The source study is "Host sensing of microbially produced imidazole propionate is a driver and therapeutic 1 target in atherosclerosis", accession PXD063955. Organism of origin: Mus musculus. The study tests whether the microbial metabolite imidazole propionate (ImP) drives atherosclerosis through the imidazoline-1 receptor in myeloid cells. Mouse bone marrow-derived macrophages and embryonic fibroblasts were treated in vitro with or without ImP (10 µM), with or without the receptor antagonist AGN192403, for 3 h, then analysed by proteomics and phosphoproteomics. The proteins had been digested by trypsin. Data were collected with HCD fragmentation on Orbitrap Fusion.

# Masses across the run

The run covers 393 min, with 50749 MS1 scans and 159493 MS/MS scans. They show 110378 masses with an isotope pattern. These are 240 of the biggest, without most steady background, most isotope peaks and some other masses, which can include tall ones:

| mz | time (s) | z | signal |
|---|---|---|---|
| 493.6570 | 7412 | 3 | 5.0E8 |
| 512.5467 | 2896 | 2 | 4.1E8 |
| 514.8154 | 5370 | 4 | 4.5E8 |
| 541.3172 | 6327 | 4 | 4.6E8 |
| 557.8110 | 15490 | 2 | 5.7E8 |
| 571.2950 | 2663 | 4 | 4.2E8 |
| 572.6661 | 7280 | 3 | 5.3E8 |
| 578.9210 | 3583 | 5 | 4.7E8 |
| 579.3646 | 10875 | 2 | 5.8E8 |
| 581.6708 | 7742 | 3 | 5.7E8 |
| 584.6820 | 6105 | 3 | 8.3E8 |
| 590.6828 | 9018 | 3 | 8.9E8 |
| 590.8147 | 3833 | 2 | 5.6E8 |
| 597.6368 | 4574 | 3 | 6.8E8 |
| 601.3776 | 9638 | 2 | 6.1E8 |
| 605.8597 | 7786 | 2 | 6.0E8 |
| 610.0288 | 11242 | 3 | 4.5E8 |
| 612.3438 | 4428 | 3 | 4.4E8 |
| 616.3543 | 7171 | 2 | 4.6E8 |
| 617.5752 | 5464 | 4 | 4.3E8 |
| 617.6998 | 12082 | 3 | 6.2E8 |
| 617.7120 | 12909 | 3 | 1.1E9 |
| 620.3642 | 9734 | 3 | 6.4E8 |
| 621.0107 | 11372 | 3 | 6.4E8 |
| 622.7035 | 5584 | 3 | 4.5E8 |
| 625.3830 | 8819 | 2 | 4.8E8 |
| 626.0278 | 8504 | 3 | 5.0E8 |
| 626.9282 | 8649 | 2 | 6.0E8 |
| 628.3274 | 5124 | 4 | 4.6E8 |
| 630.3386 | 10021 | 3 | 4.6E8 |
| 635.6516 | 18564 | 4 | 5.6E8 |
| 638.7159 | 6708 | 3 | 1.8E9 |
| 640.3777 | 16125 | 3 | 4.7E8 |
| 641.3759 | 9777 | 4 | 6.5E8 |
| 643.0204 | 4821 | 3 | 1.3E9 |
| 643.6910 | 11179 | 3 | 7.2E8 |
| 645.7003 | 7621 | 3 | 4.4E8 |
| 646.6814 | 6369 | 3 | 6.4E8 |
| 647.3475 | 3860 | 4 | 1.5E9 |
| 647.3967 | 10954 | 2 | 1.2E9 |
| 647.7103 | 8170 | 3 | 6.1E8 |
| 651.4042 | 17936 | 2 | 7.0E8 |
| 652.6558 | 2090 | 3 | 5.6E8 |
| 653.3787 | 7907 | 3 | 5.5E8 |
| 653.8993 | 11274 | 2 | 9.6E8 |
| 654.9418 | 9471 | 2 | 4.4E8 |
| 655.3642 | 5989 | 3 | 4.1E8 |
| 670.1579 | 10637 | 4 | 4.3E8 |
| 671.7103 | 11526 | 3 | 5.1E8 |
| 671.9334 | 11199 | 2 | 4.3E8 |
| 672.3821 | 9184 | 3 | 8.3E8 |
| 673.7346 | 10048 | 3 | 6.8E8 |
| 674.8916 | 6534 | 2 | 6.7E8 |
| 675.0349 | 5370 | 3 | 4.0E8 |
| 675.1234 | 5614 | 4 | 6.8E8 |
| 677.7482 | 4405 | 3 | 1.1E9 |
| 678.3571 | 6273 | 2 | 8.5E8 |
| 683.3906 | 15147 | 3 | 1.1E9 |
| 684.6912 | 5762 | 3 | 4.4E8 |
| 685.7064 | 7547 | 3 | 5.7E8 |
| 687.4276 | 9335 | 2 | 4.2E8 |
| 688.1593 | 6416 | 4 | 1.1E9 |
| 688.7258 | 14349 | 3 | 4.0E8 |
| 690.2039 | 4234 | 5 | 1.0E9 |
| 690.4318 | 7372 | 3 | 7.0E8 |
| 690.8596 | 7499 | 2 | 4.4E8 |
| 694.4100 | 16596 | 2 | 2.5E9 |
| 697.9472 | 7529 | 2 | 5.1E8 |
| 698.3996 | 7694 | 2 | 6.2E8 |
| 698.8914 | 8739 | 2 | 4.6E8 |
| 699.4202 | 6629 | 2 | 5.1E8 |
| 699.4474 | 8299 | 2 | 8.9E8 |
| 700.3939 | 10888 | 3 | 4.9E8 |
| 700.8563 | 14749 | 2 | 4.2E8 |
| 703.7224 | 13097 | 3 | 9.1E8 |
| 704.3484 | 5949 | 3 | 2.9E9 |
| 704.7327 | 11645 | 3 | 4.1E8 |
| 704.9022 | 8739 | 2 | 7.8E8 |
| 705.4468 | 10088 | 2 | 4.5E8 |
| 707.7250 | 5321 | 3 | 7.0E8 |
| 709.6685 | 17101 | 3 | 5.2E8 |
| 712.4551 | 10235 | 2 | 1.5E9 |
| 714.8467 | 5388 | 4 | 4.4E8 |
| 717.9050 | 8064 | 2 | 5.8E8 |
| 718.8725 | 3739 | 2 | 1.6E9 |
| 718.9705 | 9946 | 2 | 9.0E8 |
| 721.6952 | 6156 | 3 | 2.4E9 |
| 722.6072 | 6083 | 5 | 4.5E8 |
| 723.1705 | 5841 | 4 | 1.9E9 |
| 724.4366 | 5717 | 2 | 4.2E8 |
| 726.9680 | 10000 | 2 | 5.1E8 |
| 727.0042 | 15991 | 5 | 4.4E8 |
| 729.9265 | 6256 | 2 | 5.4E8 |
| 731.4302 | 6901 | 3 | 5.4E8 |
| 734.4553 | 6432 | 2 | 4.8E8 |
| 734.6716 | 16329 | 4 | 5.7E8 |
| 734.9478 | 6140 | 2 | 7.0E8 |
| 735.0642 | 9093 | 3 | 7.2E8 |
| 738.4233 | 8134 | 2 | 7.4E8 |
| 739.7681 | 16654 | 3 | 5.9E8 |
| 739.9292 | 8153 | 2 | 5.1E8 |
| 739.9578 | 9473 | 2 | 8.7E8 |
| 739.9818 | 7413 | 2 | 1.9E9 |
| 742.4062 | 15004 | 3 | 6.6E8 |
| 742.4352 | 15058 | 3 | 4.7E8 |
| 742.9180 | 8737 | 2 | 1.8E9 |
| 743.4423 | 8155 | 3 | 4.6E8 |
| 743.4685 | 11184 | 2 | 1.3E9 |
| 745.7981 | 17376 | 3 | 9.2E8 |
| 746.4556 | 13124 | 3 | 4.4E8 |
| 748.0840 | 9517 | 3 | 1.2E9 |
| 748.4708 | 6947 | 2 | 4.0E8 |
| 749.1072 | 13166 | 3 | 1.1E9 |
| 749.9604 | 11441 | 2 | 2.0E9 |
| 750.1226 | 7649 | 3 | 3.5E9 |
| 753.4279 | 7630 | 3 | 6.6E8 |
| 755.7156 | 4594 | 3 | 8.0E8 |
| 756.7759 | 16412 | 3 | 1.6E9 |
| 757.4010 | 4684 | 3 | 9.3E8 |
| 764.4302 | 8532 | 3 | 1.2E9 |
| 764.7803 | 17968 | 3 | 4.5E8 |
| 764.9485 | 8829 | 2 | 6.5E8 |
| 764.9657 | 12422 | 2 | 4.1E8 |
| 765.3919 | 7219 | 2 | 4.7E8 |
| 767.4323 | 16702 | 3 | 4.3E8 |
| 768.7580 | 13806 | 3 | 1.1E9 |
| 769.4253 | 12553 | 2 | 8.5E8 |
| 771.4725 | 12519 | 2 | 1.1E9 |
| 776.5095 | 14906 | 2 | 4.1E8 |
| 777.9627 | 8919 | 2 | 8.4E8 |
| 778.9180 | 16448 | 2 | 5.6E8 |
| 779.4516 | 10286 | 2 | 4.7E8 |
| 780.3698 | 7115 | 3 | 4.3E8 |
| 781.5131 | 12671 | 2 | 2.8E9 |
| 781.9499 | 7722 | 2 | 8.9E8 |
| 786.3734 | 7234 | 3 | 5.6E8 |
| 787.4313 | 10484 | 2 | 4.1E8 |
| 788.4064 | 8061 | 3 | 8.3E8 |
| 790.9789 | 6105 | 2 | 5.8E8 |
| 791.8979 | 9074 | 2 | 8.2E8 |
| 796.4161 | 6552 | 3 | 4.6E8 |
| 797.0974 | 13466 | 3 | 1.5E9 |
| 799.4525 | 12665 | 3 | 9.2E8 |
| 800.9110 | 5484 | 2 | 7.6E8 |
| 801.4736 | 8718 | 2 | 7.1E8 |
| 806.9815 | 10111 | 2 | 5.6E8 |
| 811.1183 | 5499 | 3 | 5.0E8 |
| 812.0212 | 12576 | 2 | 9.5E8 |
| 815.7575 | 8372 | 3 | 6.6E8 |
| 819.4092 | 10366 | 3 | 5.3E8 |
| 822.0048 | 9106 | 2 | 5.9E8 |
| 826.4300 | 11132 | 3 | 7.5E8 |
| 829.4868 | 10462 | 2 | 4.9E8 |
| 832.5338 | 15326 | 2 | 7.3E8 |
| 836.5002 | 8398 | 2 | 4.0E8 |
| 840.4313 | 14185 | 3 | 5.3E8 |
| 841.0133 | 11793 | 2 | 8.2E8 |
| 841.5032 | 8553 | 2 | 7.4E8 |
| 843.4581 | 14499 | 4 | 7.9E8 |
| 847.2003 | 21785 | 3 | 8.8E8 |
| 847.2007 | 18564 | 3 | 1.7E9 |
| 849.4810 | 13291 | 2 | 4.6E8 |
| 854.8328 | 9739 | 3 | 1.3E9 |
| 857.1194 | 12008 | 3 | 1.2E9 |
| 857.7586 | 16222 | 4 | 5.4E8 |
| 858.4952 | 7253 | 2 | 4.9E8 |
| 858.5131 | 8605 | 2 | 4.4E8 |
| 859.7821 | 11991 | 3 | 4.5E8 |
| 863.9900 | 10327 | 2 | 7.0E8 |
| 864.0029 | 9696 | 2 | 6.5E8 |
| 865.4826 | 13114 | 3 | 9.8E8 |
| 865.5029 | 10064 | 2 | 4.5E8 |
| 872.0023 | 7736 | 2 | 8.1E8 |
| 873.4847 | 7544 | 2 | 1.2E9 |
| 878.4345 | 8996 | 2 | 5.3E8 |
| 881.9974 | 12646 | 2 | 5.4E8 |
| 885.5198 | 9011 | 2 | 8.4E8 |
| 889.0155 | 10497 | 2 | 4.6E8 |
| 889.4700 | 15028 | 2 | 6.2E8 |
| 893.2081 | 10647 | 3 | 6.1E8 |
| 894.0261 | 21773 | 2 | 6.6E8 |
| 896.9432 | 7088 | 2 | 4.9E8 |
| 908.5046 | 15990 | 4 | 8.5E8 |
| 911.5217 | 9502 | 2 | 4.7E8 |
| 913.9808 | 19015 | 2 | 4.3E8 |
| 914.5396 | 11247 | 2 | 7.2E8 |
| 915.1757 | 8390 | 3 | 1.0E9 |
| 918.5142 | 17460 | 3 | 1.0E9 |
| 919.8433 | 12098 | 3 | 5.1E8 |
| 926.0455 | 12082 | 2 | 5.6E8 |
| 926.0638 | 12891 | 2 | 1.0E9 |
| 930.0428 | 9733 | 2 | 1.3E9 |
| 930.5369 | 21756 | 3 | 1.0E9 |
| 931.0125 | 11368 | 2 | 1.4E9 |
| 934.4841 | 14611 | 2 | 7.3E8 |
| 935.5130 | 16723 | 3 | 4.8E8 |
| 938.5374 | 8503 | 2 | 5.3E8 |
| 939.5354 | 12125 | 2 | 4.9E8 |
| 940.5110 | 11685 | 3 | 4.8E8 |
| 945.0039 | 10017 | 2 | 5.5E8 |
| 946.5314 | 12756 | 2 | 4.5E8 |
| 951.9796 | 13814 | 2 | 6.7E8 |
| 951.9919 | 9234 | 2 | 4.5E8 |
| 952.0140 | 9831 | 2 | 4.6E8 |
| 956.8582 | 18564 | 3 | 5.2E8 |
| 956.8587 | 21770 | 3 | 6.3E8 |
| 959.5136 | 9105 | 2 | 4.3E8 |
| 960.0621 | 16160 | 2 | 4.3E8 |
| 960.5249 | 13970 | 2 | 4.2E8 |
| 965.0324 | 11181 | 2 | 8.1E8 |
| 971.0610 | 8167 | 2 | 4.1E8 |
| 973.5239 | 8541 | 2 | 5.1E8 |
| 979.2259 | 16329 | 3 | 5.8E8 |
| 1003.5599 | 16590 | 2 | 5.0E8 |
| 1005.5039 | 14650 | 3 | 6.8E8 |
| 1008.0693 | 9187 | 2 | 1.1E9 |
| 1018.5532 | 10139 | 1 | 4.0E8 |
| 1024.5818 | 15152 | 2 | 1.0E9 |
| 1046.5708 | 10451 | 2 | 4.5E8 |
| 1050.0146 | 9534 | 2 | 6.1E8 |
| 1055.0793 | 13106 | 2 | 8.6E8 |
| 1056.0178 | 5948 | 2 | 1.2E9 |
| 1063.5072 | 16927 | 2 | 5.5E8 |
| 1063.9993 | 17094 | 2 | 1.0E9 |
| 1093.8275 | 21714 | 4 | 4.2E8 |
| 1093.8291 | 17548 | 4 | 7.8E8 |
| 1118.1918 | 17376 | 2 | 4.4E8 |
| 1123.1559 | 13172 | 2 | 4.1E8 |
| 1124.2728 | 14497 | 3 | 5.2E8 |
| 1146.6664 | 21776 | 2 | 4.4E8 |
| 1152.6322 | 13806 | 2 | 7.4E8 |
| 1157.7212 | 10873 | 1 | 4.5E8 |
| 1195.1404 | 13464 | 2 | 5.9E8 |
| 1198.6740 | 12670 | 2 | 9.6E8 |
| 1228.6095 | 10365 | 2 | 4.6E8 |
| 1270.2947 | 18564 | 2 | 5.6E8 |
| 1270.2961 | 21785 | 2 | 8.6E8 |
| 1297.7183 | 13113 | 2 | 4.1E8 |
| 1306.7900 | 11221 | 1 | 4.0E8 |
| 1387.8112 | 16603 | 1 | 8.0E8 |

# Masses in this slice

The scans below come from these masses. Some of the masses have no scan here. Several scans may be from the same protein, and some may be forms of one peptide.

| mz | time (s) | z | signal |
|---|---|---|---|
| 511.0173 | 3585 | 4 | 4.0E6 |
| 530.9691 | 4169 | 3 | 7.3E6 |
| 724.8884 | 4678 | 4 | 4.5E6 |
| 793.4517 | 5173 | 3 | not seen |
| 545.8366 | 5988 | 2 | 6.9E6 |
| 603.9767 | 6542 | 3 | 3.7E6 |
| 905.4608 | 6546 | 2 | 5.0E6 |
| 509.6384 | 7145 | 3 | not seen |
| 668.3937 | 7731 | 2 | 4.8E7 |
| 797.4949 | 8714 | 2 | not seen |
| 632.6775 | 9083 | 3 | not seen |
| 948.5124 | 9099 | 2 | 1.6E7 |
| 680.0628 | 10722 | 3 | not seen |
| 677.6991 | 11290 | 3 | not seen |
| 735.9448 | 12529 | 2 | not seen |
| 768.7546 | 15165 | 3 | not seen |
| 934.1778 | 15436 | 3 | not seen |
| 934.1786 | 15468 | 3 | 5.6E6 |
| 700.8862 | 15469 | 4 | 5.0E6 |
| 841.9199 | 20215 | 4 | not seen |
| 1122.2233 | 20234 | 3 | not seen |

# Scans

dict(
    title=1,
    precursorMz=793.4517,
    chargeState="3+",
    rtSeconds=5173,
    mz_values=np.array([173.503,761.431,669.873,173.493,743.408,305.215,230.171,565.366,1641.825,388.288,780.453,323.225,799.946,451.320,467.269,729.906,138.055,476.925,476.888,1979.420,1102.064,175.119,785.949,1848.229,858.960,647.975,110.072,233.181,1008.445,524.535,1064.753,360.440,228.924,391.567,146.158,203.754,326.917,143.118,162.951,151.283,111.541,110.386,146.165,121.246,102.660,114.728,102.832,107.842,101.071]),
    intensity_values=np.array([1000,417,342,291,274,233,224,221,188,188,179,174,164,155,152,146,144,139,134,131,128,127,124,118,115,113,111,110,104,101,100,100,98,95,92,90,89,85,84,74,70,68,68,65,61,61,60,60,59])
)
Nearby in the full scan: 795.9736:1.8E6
Peptide candidates:
  [+304.2071]-K[+304.2071]PC[+57.0215]ESQFLSQNK[+304.2071]	99%
From: Microtubule-actin cross-linking factor 1, isoforms 1/2/3/4 (Macf1, Q9QXZ0)
Fragment matches:
451.32 y1
565.37 y2
780.45 y4
1641.83 y11
669.87 b6^2
743.41 b7^2
799.95 b8^2
101.07 Imm-Q
305.22 tag ion

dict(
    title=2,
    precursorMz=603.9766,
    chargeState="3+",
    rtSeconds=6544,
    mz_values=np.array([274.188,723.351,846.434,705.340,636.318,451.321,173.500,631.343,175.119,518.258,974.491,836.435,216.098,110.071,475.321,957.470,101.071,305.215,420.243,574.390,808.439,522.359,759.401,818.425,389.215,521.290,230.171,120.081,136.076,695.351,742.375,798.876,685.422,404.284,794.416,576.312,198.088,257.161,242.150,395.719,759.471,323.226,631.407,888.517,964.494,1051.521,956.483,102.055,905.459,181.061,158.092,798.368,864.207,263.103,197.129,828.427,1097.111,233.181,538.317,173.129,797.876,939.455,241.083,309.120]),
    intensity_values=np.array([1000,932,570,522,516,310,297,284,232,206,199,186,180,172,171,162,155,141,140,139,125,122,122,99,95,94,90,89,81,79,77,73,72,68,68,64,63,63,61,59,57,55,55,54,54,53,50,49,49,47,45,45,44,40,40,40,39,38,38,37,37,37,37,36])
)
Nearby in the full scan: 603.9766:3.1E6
Peptide candidates:
  [+304.2071]-DTDSLQSQIEDVR	99%
From: Microtubule-actin cross-linking factor 1, isoforms 1/2/3/4 (Macf1, Q9QXZ0)
Fragment matches:
175.12 y1
274.19 y2
389.22 y3
518.26 y4
631.34 y5
759.40 y6
846.43 y7
974.49 y8
420.24 b1
521.29 b2
636.32 b3
723.35 b4
836.44 b5
964.49 b6
1051.52 b7
158.09 y1-17
257.16 y2-17
742.38 y6-17
828.43 y7-18
956.48 y8-18
957.47 y8-17
705.34 b4-18
818.43 b5-18
695.35 a4
808.44 a5
905.46 parent^2
198.09 internal QS-18
216.10 internal QS
242.15 internal LQ
101.07 Imm-Q
102.06 Imm-E
305.22 tag ion

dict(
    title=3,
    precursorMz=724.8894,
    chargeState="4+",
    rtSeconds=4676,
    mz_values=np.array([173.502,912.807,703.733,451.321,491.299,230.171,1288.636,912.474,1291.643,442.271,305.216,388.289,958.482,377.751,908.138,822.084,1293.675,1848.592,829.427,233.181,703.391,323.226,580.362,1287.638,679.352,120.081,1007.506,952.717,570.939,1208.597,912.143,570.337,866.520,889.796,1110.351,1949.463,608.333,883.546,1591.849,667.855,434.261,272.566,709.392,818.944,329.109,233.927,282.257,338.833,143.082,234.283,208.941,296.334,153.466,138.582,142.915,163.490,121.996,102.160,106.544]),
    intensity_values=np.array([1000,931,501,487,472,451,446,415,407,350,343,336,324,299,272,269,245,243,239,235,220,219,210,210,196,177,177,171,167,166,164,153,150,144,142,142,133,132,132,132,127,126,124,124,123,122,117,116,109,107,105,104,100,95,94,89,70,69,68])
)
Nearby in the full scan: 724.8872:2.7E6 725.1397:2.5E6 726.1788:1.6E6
Peptide candidates:
  [+304.2071]-EK[+304.2071]DASTC[+57.0215]QEQLDEFRK[+304.2071]	90%
From: Microtubule-actin cross-linking factor 1, isoforms 1/2/3/4 (Macf1, Q9QXZ0)
Fragment matches:
451.32 y1
377.75 y3^2
883.55 y4
442.27 y4^2
958.48 y13^2
434.26 b1
491.30 b3^2
570.34 b5^2
829.43 b9^2
1007.51 b12^2
866.52 y4-17
120.08 Imm-F
305.22 tag ion

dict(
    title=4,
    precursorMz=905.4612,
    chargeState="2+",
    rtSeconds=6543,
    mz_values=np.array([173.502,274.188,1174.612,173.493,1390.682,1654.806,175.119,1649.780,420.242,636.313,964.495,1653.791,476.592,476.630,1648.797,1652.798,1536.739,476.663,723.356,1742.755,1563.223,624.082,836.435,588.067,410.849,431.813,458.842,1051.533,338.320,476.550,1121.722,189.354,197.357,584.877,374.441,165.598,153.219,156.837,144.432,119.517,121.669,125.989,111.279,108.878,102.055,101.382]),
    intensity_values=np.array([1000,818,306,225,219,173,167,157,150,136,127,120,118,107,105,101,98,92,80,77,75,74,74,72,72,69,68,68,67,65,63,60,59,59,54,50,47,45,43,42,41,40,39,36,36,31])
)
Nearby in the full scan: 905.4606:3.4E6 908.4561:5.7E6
The same neutral mass as scan 2, in a different charge state and at about the same time. Shared peaks include that scan's b1, b3, b4, b5, b6, b7, y1 and y2.
Peptide candidates:
  [+304.2071]-DTDSLQSQIEDVR	99%
From: Microtubule-actin cross-linking factor 1, isoforms 1/2/3/4 (Macf1, Q9QXZ0)
Fragment matches:
175.12 y1
274.19 y2
1174.61 y10
1390.68 y12
420.24 b1
636.31 b3
723.36 b4
836.44 b5
964.50 b6
1051.53 b7
1536.74 b11
102.06 Imm-E

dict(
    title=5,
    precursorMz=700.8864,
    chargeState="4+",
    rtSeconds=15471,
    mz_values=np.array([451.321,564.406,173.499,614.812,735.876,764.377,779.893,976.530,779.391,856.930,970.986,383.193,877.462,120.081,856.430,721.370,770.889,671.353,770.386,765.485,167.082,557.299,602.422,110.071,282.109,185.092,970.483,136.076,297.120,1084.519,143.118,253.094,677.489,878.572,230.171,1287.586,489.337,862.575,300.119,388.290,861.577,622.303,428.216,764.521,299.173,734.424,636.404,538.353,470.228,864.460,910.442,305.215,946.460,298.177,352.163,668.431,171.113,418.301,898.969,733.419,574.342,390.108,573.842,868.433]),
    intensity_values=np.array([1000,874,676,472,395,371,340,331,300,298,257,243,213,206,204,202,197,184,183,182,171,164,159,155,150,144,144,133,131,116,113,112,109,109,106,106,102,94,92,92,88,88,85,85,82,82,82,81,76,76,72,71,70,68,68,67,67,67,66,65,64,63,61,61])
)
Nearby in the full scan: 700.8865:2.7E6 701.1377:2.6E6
Peptide candidates:
  [+304.2071]-DTQDIVHDLESPGIDPSIIK[+304.2071]	99%
From: Microtubule-actin cross-linking factor 1, isoforms 1/2/3/4 (Macf1, Q9QXZ0)
Fragment matches:
451.32 y1
564.41 y2
677.49 y3
764.52 y4
861.58 y5
764.38 b4
877.46 b5
976.53 b6
557.30 b7^2
614.81 b8^2
671.35 b9^2
735.88 b10^2
779.39 b11^2
856.43 b13^2
970.48 b15^2
770.39 b11-18^2
143.12 internal GI-28
167.08 internal SP-18
171.11 internal GI
185.09 internal SP
253.09 internal HD
282.11 internal DPS-18
298.18 internal PSI
300.12 internal DPS
352.16 internal VHD
383.19 internal PGID
110.07 Imm-H
305.22 tag ion
770.89 b11-18^2+i
779.89 b11^2+i
856.93 b13^2+i
862.58 y5+i
970.99 b15^2+i

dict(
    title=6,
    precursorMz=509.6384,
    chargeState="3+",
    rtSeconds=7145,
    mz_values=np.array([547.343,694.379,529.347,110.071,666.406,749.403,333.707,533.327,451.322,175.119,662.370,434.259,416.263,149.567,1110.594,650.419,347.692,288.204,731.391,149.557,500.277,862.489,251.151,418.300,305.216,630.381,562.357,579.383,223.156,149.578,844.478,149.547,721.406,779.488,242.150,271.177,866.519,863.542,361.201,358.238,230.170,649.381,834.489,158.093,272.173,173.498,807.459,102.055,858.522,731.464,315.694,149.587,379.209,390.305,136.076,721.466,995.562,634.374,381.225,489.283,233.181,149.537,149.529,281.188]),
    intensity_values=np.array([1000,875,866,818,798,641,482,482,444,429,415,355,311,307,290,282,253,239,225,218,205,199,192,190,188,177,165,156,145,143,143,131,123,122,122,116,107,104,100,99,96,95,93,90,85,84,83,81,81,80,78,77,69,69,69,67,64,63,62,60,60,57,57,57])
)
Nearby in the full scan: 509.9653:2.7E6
Peptide candidates:
  [+304.2071]-DLQSISQK[+304.2071]	85%
From: Microtubule-actin cross-linking factor 1, isoforms 1/2/3/4 (Macf1, Q9QXZ0)
Fragment matches:
451.32 y1
579.38 y2
666.41 y3
333.71 y3^2
779.49 y4
866.52 y5
533.33 b2
562.36 y2-17
649.38 y3-17
489.28 y6-17^2
731.39 b4-17
844.48 b5-17

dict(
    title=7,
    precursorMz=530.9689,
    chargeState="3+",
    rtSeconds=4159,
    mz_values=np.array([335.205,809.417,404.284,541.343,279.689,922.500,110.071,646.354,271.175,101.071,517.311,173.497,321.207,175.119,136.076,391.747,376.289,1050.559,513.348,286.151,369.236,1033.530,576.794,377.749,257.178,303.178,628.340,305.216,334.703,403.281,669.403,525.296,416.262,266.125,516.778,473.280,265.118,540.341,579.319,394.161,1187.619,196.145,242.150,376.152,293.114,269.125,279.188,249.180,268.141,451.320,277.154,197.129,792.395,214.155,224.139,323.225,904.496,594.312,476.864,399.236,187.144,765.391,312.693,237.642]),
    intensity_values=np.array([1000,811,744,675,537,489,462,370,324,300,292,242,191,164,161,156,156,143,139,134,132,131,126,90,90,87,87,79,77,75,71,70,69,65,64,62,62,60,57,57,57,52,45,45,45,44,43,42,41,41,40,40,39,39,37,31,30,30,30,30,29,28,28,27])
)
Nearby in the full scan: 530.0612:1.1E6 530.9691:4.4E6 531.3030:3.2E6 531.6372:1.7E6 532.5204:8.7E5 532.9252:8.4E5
Peptide candidates:
  [+304.2071]-VHQLYETIQR	99%
From: Dynactin subunit 2 (Dctn2, Q99KJ8)
Fragment matches:
175.12 y1
303.18 y2
416.26 y3
517.31 y4
646.35 y5
809.42 y6
922.50 y7
1050.56 y8
1187.62 y9
594.31 y9^2
404.28 b1
541.34 b2
271.18 b2^2
669.40 b3
335.21 b3^2
391.75 b4^2
473.28 b5^2
286.15 y2-17
399.24 y3-17
628.34 y5-18
792.40 y6-17
904.50 y7-18
1033.53 y8-17
516.78 y8-18^2
579.32 b7-18^2
376.29 a1
513.35 a2
525.30 parent-17^3
214.16 internal QL-28
242.15 internal QL
265.12 internal YE-28
266.13 internal HQ
277.15 internal LY
293.11 internal YE
376.15 internal YET-18
394.16 internal YET
101.07 Imm-Q
110.07 Imm-H
136.08 Imm-Y
305.22 tag ion

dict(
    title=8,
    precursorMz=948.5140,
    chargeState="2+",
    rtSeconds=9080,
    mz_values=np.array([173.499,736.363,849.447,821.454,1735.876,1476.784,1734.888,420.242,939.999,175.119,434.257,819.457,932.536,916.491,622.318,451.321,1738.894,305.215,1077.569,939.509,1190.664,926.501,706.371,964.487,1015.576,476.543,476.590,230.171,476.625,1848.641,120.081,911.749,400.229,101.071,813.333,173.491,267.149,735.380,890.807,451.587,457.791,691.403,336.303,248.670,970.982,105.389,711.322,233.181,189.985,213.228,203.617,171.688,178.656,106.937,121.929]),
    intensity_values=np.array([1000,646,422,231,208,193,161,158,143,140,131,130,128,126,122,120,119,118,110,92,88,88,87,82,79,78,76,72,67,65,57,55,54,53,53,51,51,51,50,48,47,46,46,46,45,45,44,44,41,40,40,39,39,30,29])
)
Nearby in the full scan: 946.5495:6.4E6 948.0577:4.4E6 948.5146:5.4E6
Peptide candidates:
  [+304.2071]-DNTALLTQVQTTMR	90%
From: Dynactin subunit 2 (Dctn2, Q99KJ8)
Fragment matches:
175.12 y1
735.38 y6
964.49 y8
1077.57 y9
1190.66 y10
1476.78 y13
420.24 b1
706.37 b4
819.46 b5
932.54 b6
1015.58 b7-18
939.51 parent-18^2
940.00 parent-17^2
101.07 Imm-Q
305.22 tag ion

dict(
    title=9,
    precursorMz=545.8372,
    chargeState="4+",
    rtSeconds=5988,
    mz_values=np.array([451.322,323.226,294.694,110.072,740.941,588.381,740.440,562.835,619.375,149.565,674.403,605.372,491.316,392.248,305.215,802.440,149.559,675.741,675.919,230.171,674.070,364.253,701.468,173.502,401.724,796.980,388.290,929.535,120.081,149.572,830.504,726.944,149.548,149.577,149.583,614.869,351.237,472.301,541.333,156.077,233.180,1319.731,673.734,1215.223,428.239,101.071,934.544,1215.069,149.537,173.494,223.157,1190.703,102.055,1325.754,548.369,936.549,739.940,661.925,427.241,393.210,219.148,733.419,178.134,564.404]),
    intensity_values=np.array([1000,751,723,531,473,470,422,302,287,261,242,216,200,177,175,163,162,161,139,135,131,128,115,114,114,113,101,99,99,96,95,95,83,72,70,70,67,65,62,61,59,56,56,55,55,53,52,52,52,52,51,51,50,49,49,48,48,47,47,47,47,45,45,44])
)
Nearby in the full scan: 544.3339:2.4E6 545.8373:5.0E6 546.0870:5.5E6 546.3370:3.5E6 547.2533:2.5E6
Peptide candidates:
  [+304.2071]-ELEK[+304.2071]QIEHLK[+304.2071] as its M+1 isotope	75%
  [+304.2071]-ELEK[+304.2071]Q[+0.9840]IEHLK[+304.2071]	5%
The extra dalton could be deamidation or an isotope peak.
From: Microtubule-actin cross-linking factor 1, isoforms 1/2/3/4 (Macf1, Q9QXZ0)
Fragment matches, taking the likeliest candidate:
451.32 y1
564.40 y2
701.47 y3
351.24 y3^2
830.50 y4
472.30 y5^2
739.94 b7^2
541.33 parent-17^4
101.07 Imm-Q
102.06 Imm-E
110.07 Imm-H
305.22 tag ion
740.44 b7^2+i
740.94 b7^2+2i

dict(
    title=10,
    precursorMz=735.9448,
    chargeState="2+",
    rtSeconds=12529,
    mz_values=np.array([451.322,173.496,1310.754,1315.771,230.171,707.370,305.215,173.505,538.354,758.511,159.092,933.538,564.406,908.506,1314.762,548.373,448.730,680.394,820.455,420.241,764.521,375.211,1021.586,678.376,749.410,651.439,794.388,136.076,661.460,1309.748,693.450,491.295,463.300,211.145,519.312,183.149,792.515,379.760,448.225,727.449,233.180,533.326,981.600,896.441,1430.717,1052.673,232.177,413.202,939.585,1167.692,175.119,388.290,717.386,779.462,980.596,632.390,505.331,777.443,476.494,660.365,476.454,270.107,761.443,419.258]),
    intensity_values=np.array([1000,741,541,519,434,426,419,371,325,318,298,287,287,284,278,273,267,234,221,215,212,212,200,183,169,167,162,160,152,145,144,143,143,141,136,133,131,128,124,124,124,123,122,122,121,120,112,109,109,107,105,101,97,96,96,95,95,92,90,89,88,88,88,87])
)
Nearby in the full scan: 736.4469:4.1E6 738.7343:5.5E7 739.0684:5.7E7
Peptide candidates:
  [+304.2071]-WTDLLSK[+304.2071]	99%
From: Microtubule-actin cross-linking factor 1, isoforms 1/2/3/4 (Macf1, Q9QXZ0)
Fragment matches:
451.32 y1
538.35 y2
651.44 y3
764.52 y4
980.60 y6
491.30 b1
707.37 b3
820.46 b4
933.54 b5
463.30 a1
159.09 Imm-W
305.22 tag ion

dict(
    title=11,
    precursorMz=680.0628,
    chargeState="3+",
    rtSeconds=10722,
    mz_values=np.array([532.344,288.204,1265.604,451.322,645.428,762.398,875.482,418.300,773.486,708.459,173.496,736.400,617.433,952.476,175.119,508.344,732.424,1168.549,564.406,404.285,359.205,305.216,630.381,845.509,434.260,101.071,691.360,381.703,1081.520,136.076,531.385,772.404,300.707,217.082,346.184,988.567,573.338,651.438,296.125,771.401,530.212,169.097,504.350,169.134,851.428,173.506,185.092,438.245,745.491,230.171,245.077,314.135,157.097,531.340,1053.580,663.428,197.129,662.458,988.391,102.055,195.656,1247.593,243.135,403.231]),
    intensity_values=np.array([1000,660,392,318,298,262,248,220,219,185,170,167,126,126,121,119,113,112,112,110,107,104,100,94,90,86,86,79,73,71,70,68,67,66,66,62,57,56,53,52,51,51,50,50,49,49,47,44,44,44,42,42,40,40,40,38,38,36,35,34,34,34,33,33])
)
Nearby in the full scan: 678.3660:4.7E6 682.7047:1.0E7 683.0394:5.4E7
Peptide candidates:
  [+304.2071]-EQEAIIENVGSLK[+304.2071]	99%
From: Microtubule-actin cross-linking factor 1, isoforms 1/2/3/4 (Macf1, Q9QXZ0)
Fragment matches:
451.32 y1
564.41 y2
651.44 y3
708.46 y4
434.26 b1
691.36 b3
762.40 b4
875.48 b5
988.57 b6
630.38 y9-17^2
101.07 Imm-Q
102.06 Imm-E
305.22 tag ion
Looks chimeric with: [+304.2071]-LNIQPSETDYAVDIR/3 at m/z 680.03, with y1 175.12, y2 288.20, y3 403.23, b2 532.34, y5 573.34, b3 645.43, y6 736.40, b4 773.49, y7 851.43, y8 952.48, y9 1081.52, y10 1168.55, y11 1265.60

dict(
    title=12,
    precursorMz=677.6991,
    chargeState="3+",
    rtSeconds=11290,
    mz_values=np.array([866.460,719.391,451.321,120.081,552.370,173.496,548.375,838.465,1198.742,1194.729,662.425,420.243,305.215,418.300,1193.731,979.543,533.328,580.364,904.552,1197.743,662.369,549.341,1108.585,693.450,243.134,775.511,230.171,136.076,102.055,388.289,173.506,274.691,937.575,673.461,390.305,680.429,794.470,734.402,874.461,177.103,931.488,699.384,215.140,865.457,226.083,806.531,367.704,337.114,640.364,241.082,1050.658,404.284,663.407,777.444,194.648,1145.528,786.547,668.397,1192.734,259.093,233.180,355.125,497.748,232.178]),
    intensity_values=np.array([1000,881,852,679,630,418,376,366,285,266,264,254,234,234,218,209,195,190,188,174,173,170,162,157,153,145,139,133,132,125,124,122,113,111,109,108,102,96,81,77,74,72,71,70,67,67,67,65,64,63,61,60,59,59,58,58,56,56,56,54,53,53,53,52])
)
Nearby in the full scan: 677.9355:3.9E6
Peptide candidates:
  [+304.2071]-DIEGFLEENQTK[+304.2071]	99%
From: Microtubule-actin cross-linking factor 1, isoforms 1/2/3/4 (Macf1, Q9QXZ0)
Fragment matches:
451.32 y1
552.37 y2
680.43 y3
794.47 y4
420.24 b1
533.33 b2
662.37 b3
719.39 b4
866.46 b5
979.54 b6
1108.59 b7
663.41 y3-17
777.44 y4-17
838.47 a5
215.14 internal IE-28
241.08 internal EE-18
243.13 internal IE
259.09 internal EE
102.06 Imm-E
120.08 Imm-F
305.22 tag ion

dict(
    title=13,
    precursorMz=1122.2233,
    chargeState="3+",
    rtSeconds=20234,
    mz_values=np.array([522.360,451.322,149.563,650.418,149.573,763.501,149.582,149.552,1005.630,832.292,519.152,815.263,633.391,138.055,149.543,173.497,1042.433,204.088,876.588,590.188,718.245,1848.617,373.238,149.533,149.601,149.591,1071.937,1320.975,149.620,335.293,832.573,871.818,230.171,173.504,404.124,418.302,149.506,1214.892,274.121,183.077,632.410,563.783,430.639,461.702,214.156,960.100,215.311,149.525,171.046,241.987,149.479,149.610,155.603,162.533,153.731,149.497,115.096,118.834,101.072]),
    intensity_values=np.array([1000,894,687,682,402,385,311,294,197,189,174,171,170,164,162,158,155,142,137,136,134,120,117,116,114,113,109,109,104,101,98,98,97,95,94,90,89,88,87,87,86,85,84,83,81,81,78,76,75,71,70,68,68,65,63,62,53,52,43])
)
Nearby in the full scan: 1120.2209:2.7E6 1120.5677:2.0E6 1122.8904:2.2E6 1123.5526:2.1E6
Peptide candidates:
  C[+57.0215]DQDAQNPLSAGLQGAC[+57.0215]LMETVELLQAK[+304.2071]	90%
From: Dynactin subunit 2 (Dctn2, Q99KJ8)
Fragment matches:
451.32 y1
522.36 y2
650.42 y3
763.50 y4
876.59 y5
1005.63 y6
404.12 b3
519.15 b4
590.19 b5
718.25 b6
832.29 b7
1042.43 b9
632.41 y3-18
633.39 y3-17
815.26 b7-17
274.12 internal C[+57.0215]L
101.07 Imm-Q

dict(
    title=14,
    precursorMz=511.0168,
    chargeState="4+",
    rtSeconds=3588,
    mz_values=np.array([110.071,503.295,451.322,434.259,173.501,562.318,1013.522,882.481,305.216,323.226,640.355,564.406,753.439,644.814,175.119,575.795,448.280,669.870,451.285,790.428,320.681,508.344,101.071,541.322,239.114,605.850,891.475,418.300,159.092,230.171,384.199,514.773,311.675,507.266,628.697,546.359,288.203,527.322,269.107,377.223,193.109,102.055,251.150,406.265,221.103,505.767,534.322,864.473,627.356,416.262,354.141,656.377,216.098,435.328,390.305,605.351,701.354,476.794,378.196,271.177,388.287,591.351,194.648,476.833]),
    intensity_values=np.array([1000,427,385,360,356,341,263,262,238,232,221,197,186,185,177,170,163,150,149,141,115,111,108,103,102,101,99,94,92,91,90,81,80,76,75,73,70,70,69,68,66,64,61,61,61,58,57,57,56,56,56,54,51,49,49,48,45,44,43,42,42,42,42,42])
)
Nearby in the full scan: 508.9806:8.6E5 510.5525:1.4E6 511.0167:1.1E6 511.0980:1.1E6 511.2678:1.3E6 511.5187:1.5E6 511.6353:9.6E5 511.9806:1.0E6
Peptide candidates:
  [+304.2071]-EQLDTHMELHSQLR	99%
From: Microtubule-actin cross-linking factor 1, isoforms 1/2/3/4 (Macf1, Q9QXZ0)
Fragment matches:
175.12 y1
288.20 y2
416.26 y3
503.30 y4
640.36 y5
320.68 y5^2
753.44 y6
377.22 y6^2
882.48 y7
1013.52 y8
507.27 y8^2
575.80 y9^2
384.20 y9^3
434.26 b1
562.32 b2
790.43 b4
891.48 b5
514.77 b6^2
644.81 b8^2
701.35 b9^2
271.18 y2-17
311.68 y5-18^2
864.47 y7-18
505.77 b6-18^2
406.27 a1
534.32 a2
216.10 internal SQ
221.10 internal TH-18
239.11 internal TH
251.15 internal LH
269.11 internal HM
354.14 internal DTH
101.07 Imm-Q
102.06 Imm-E
110.07 Imm-H
305.22 tag ion

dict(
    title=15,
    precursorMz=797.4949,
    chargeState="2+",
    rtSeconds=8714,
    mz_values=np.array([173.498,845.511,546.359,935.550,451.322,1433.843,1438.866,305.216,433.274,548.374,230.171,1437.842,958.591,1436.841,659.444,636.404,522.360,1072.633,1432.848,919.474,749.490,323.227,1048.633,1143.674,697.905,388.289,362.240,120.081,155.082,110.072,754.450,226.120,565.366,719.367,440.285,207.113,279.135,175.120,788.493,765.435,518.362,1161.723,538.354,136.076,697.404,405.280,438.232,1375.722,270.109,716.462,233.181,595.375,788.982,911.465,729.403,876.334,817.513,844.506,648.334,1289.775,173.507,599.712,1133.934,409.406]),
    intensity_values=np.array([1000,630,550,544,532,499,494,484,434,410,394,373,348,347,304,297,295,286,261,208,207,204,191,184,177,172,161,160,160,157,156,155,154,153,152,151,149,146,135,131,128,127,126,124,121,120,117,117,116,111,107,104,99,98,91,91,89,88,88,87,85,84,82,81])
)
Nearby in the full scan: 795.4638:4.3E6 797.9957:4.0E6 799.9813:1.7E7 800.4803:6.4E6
Peptide candidates:
  [+304.2071]-GALLGEINAK[+304.2071]	99%
From: Microtubule-actin cross-linking factor 1, isoforms 1/2/3/4 (Macf1, Q9QXZ0)
Fragment matches:
451.32 y1
522.36 y2
636.40 y3
749.49 y4
935.55 y6
1048.63 y7
1161.72 y8
362.24 b1
433.27 b2
546.36 b3
659.44 b4
716.46 b5
845.51 b6
958.59 b7
1072.63 b8
1143.67 b9
405.28 a2
518.36 a3
817.51 a6
788.49 parent-18^2
788.98 parent-17^2
305.22 tag ion

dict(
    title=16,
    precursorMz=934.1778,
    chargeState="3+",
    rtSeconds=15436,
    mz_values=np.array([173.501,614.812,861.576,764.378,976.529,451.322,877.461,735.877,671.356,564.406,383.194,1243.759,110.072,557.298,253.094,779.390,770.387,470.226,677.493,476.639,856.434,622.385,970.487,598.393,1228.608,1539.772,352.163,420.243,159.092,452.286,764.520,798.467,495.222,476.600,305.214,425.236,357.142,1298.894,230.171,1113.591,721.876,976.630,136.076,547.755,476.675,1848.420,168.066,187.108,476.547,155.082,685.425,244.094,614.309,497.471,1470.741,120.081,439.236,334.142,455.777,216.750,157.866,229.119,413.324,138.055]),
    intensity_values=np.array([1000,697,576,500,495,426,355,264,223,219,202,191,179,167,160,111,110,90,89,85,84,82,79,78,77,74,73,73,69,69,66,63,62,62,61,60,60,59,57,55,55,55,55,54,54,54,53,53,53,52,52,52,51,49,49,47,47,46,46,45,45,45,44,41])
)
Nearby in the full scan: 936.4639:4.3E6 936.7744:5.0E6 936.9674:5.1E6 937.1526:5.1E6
The same neutral mass as scan 5, in a different charge state. Shared peaks include that scan's b11^2, b13^2, b15^2, y1, y2, y3, y4 and y5.
Peptide candidates:
  [+304.2071]-DTQDIVHDLESPGIDPSIIK[+304.2071]	99%
From: Microtubule-actin cross-linking factor 1, isoforms 1/2/3/4 (Macf1, Q9QXZ0)
Fragment matches:
451.32 y1
564.41 y2
677.49 y3
764.52 y4
861.58 y5
1243.76 y9
622.39 y9^2
420.24 b1
764.38 b4
877.46 b5
976.53 b6
1113.59 b7
557.30 b7^2
1228.61 b8
614.81 b8^2
671.36 b9^2
1470.74 b10
735.88 b10^2
779.39 b11^2
856.43 b13^2
970.49 b15^2
1539.77 b11-18
770.39 b11-18^2
155.08 internal PG
229.12 internal DI
244.09 internal QD
253.09 internal HD
352.16 internal VHD
383.19 internal PGID
495.22 internal HDLE
110.07 Imm-H
305.21 tag ion

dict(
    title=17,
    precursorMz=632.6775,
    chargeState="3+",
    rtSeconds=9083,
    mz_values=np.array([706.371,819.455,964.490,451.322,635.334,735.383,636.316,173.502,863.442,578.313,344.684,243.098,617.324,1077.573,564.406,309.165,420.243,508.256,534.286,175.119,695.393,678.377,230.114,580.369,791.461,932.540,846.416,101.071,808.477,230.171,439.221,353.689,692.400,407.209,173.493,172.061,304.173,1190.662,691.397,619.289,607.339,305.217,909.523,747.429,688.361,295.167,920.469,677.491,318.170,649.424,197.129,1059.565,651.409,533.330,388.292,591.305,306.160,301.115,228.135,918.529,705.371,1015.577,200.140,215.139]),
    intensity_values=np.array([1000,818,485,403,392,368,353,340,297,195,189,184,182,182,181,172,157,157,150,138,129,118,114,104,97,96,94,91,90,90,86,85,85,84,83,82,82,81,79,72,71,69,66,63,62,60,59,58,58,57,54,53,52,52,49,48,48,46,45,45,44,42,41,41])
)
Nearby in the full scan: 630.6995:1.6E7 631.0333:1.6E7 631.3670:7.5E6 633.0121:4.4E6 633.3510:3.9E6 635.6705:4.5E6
Same neutral mass as scan 8, at another charge and at about the same time. Shared peaks include scan 8's b4, b5, b6, y1, y6, y8, y9 and y10.
Peptide candidates:
  [+304.2071]-DNTALLTQVQTTMR	99%
From: Dynactin subunit 2 (Dctn2, Q99KJ8)
Fragment matches:
175.12 y1
306.16 y2
407.21 y3
508.26 y4
636.32 y5
735.38 y6
863.44 y7
964.49 y8
1077.57 y9
1190.66 y10
420.24 b1
534.29 b2
635.33 b3
706.37 b4
819.46 b5
932.54 b6
619.29 y5-17
846.42 y7-17
1059.57 y9-18
617.32 b3-18
688.36 b4-18
1015.58 b7-18
607.34 a3
678.38 a4
791.46 a5
197.13 internal LT-18
200.14 internal QV-28
215.14 internal LT
228.14 internal QV
230.11 internal TQ
101.07 Imm-Q
305.22 tag ion

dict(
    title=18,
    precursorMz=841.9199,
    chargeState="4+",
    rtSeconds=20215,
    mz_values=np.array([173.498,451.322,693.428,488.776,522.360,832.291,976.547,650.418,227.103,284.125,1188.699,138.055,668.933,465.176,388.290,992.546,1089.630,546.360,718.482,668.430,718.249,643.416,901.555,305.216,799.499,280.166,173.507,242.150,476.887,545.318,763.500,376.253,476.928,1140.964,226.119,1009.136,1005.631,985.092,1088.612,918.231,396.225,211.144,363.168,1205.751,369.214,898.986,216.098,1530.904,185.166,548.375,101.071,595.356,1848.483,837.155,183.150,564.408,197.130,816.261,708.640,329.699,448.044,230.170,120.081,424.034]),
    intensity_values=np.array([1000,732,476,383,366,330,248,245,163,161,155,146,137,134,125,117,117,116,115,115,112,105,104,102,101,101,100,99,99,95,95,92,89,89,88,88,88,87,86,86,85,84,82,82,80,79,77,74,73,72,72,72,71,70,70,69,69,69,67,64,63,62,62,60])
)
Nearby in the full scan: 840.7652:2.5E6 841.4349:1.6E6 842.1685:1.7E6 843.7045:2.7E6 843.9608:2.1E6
Same neutral mass as scan 13, at another charge and at about the same time. Recurring here: scan 13's b6, b7, y1, y2, y3, y4 and y6.
Peptide candidates:
  C[+57.0215]DQDAQNPLSAGLQGAC[+57.0215]LMETVELLQAK[+304.2071]	90%
From: Dynactin subunit 2 (Dctn2, Q99KJ8)
Fragment matches:
451.32 y1
522.36 y2
650.42 y3
763.50 y4
1005.63 y6
1205.75 y8
718.25 b6
832.29 b7
216.10 internal SAG
242.15 internal AGL
369.21 internal PLSA
101.07 Imm-Q
305.22 tag ion

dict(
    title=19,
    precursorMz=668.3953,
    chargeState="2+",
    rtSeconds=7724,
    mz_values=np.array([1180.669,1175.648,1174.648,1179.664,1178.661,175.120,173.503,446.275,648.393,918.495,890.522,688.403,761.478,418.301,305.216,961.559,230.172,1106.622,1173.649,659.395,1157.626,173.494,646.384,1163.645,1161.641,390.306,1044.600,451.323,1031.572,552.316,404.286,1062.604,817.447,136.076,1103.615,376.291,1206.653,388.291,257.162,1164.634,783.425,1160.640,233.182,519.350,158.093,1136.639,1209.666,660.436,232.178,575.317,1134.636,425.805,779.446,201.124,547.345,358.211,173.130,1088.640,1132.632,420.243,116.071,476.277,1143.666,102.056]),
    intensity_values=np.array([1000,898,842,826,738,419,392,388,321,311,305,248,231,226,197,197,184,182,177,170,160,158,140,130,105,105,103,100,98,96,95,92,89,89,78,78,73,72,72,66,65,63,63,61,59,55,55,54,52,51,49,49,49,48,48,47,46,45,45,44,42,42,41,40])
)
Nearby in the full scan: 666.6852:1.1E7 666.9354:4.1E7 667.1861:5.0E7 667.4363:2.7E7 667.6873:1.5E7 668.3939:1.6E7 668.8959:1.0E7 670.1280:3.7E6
Peptide candidates:
  [+304.2071]-LTELEATVR	99%
From: Dynactin subunit 2 (Dctn2, Q99KJ8)
Fragment matches:
175.12 y1
446.28 y4
575.32 y5
688.40 y6
817.45 y7
918.50 y8
418.30 b1
519.35 b2
648.39 b3
761.48 b4
890.52 b5
961.56 b6
1062.60 b7
158.09 y1-17
257.16 y2-17
358.21 y3-17
1044.60 b7-18
1143.67 b8-18
390.31 a1
659.40 parent-18^2
102.06 Imm-E
305.22 tag ion

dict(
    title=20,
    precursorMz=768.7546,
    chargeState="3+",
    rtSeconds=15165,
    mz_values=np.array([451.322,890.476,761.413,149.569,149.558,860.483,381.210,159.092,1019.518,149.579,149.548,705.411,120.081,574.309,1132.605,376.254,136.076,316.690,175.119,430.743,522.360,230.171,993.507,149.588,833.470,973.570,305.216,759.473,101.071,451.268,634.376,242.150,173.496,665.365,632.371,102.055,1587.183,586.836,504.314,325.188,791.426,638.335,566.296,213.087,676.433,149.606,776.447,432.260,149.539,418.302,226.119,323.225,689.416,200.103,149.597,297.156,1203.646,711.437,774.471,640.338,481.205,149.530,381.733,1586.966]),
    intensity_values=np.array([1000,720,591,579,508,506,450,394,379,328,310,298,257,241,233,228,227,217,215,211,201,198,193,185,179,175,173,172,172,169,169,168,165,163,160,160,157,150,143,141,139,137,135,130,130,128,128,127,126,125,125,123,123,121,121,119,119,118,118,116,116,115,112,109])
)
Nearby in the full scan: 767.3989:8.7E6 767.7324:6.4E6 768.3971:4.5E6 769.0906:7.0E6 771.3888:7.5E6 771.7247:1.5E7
Peptide candidates:
  [+304.2071]-AQQEVLQALEPQVDYLR	99%
From: Microtubule-actin cross-linking factor 1, isoforms 1/2/3/4 (Macf1, Q9QXZ0)
Fragment matches:
175.12 y1
451.27 y3
566.30 y4
665.37 y5
890.48 y7
1019.52 y8
1132.61 y9
1203.65 y10
376.25 b1
504.31 b2
632.37 b3
761.41 b4
860.48 b5
973.57 b6
325.19 internal PQV
101.07 Imm-Q
102.06 Imm-E
136.08 Imm-Y
305.22 tag ion
Looks chimeric with: [+304.2071]-ESLAQTSSSITESLMGISR/3 at m/z 767.74, with y4 432.26, b3 634.38, b4 705.41, b5 833.47, y9 993.51

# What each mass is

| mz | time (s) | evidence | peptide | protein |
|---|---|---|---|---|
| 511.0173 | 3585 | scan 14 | [+304.2071]-EQLDTHMELHSQLR | Macf1 |
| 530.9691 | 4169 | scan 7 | [+304.2071]-VHQLYETIQR | Dctn2 |
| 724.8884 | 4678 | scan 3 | [+304.2071]-EK[+304.2071]DASTC[+57.0215]QEQLDEFRK[+304.2071] | Macf1 |
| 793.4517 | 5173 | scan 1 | [+304.2071]-K[+304.2071]PC[+57.0215]ESQFLSQNK[+304.2071] | Macf1 |
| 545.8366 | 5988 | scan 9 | [+304.2071]-ELEK[+304.2071]QIEHLK[+304.2071] as its M+1 isotope (uncertain) | Macf1 |
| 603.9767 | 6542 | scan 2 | [+304.2071]-DTDSLQSQIEDVR | Macf1 |
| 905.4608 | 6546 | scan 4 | [+304.2071]-DTDSLQSQIEDVR | Macf1 |
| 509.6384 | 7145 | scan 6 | [+304.2071]-DLQSISQK[+304.2071] | Macf1 |
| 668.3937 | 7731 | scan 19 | [+304.2071]-LTELEATVR | Dctn2 |
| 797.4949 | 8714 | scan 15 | [+304.2071]-GALLGEINAK[+304.2071] | Macf1 |
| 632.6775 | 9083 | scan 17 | [+304.2071]-DNTALLTQVQTTMR | Dctn2 |
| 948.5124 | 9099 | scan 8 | [+304.2071]-DNTALLTQVQTTMR | Dctn2 |
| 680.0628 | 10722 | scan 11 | [+304.2071]-EQEAIIENVGSLK[+304.2071] | Macf1 |
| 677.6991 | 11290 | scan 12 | [+304.2071]-DIEGFLEENQTK[+304.2071] | Macf1 |
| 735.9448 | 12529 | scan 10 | [+304.2071]-WTDLLSK[+304.2071] | Macf1 |
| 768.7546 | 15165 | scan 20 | [+304.2071]-AQQEVLQALEPQVDYLR | Macf1 |
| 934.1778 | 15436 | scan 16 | [+304.2071]-DTQDIVHDLESPGIDPSIIK[+304.2071] | Macf1 |
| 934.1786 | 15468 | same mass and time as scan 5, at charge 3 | [+304.2071]-DTQDIVHDLESPGIDPSIIK[+304.2071] | Macf1 |
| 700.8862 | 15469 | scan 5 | [+304.2071]-DTQDIVHDLESPGIDPSIIK[+304.2071] | Macf1 |
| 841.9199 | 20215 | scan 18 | C[+57.0215]DQDAQNPLSAGLQGAC[+57.0215]LMETVELLQAK[+304.2071] | Dctn2 |
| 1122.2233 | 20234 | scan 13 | C[+57.0215]DQDAQNPLSAGLQGAC[+57.0215]LMETVELLQAK[+304.2071] | Dctn2 |

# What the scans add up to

- Scans 1, 2, 3, 4, 5, 6, 9, 10, 11, 12, 14, 15, 16 and 20: 12 peptides of Microtubule-actin cross-linking factor 1, isoforms 1/2/3/4 (Macf1, Q9QXZ0). These scans cover residues 2043-2054, 2090-2102, 3640-3651, 4281-4296, 4323-4332, 4342-4351, 4620-4627, 5018-5034, 5115-5127, 5393-5399, 5978-5997 and 6326-6339 of its 7354 residues.
- Scans 7, 8, 13, 17, 18 and 19: 4 peptides of Dynactin subunit 2 (Dctn2, Q99KJ8). These scans cover residues 232-268, 310-319 and 367-380 of its 402 residues.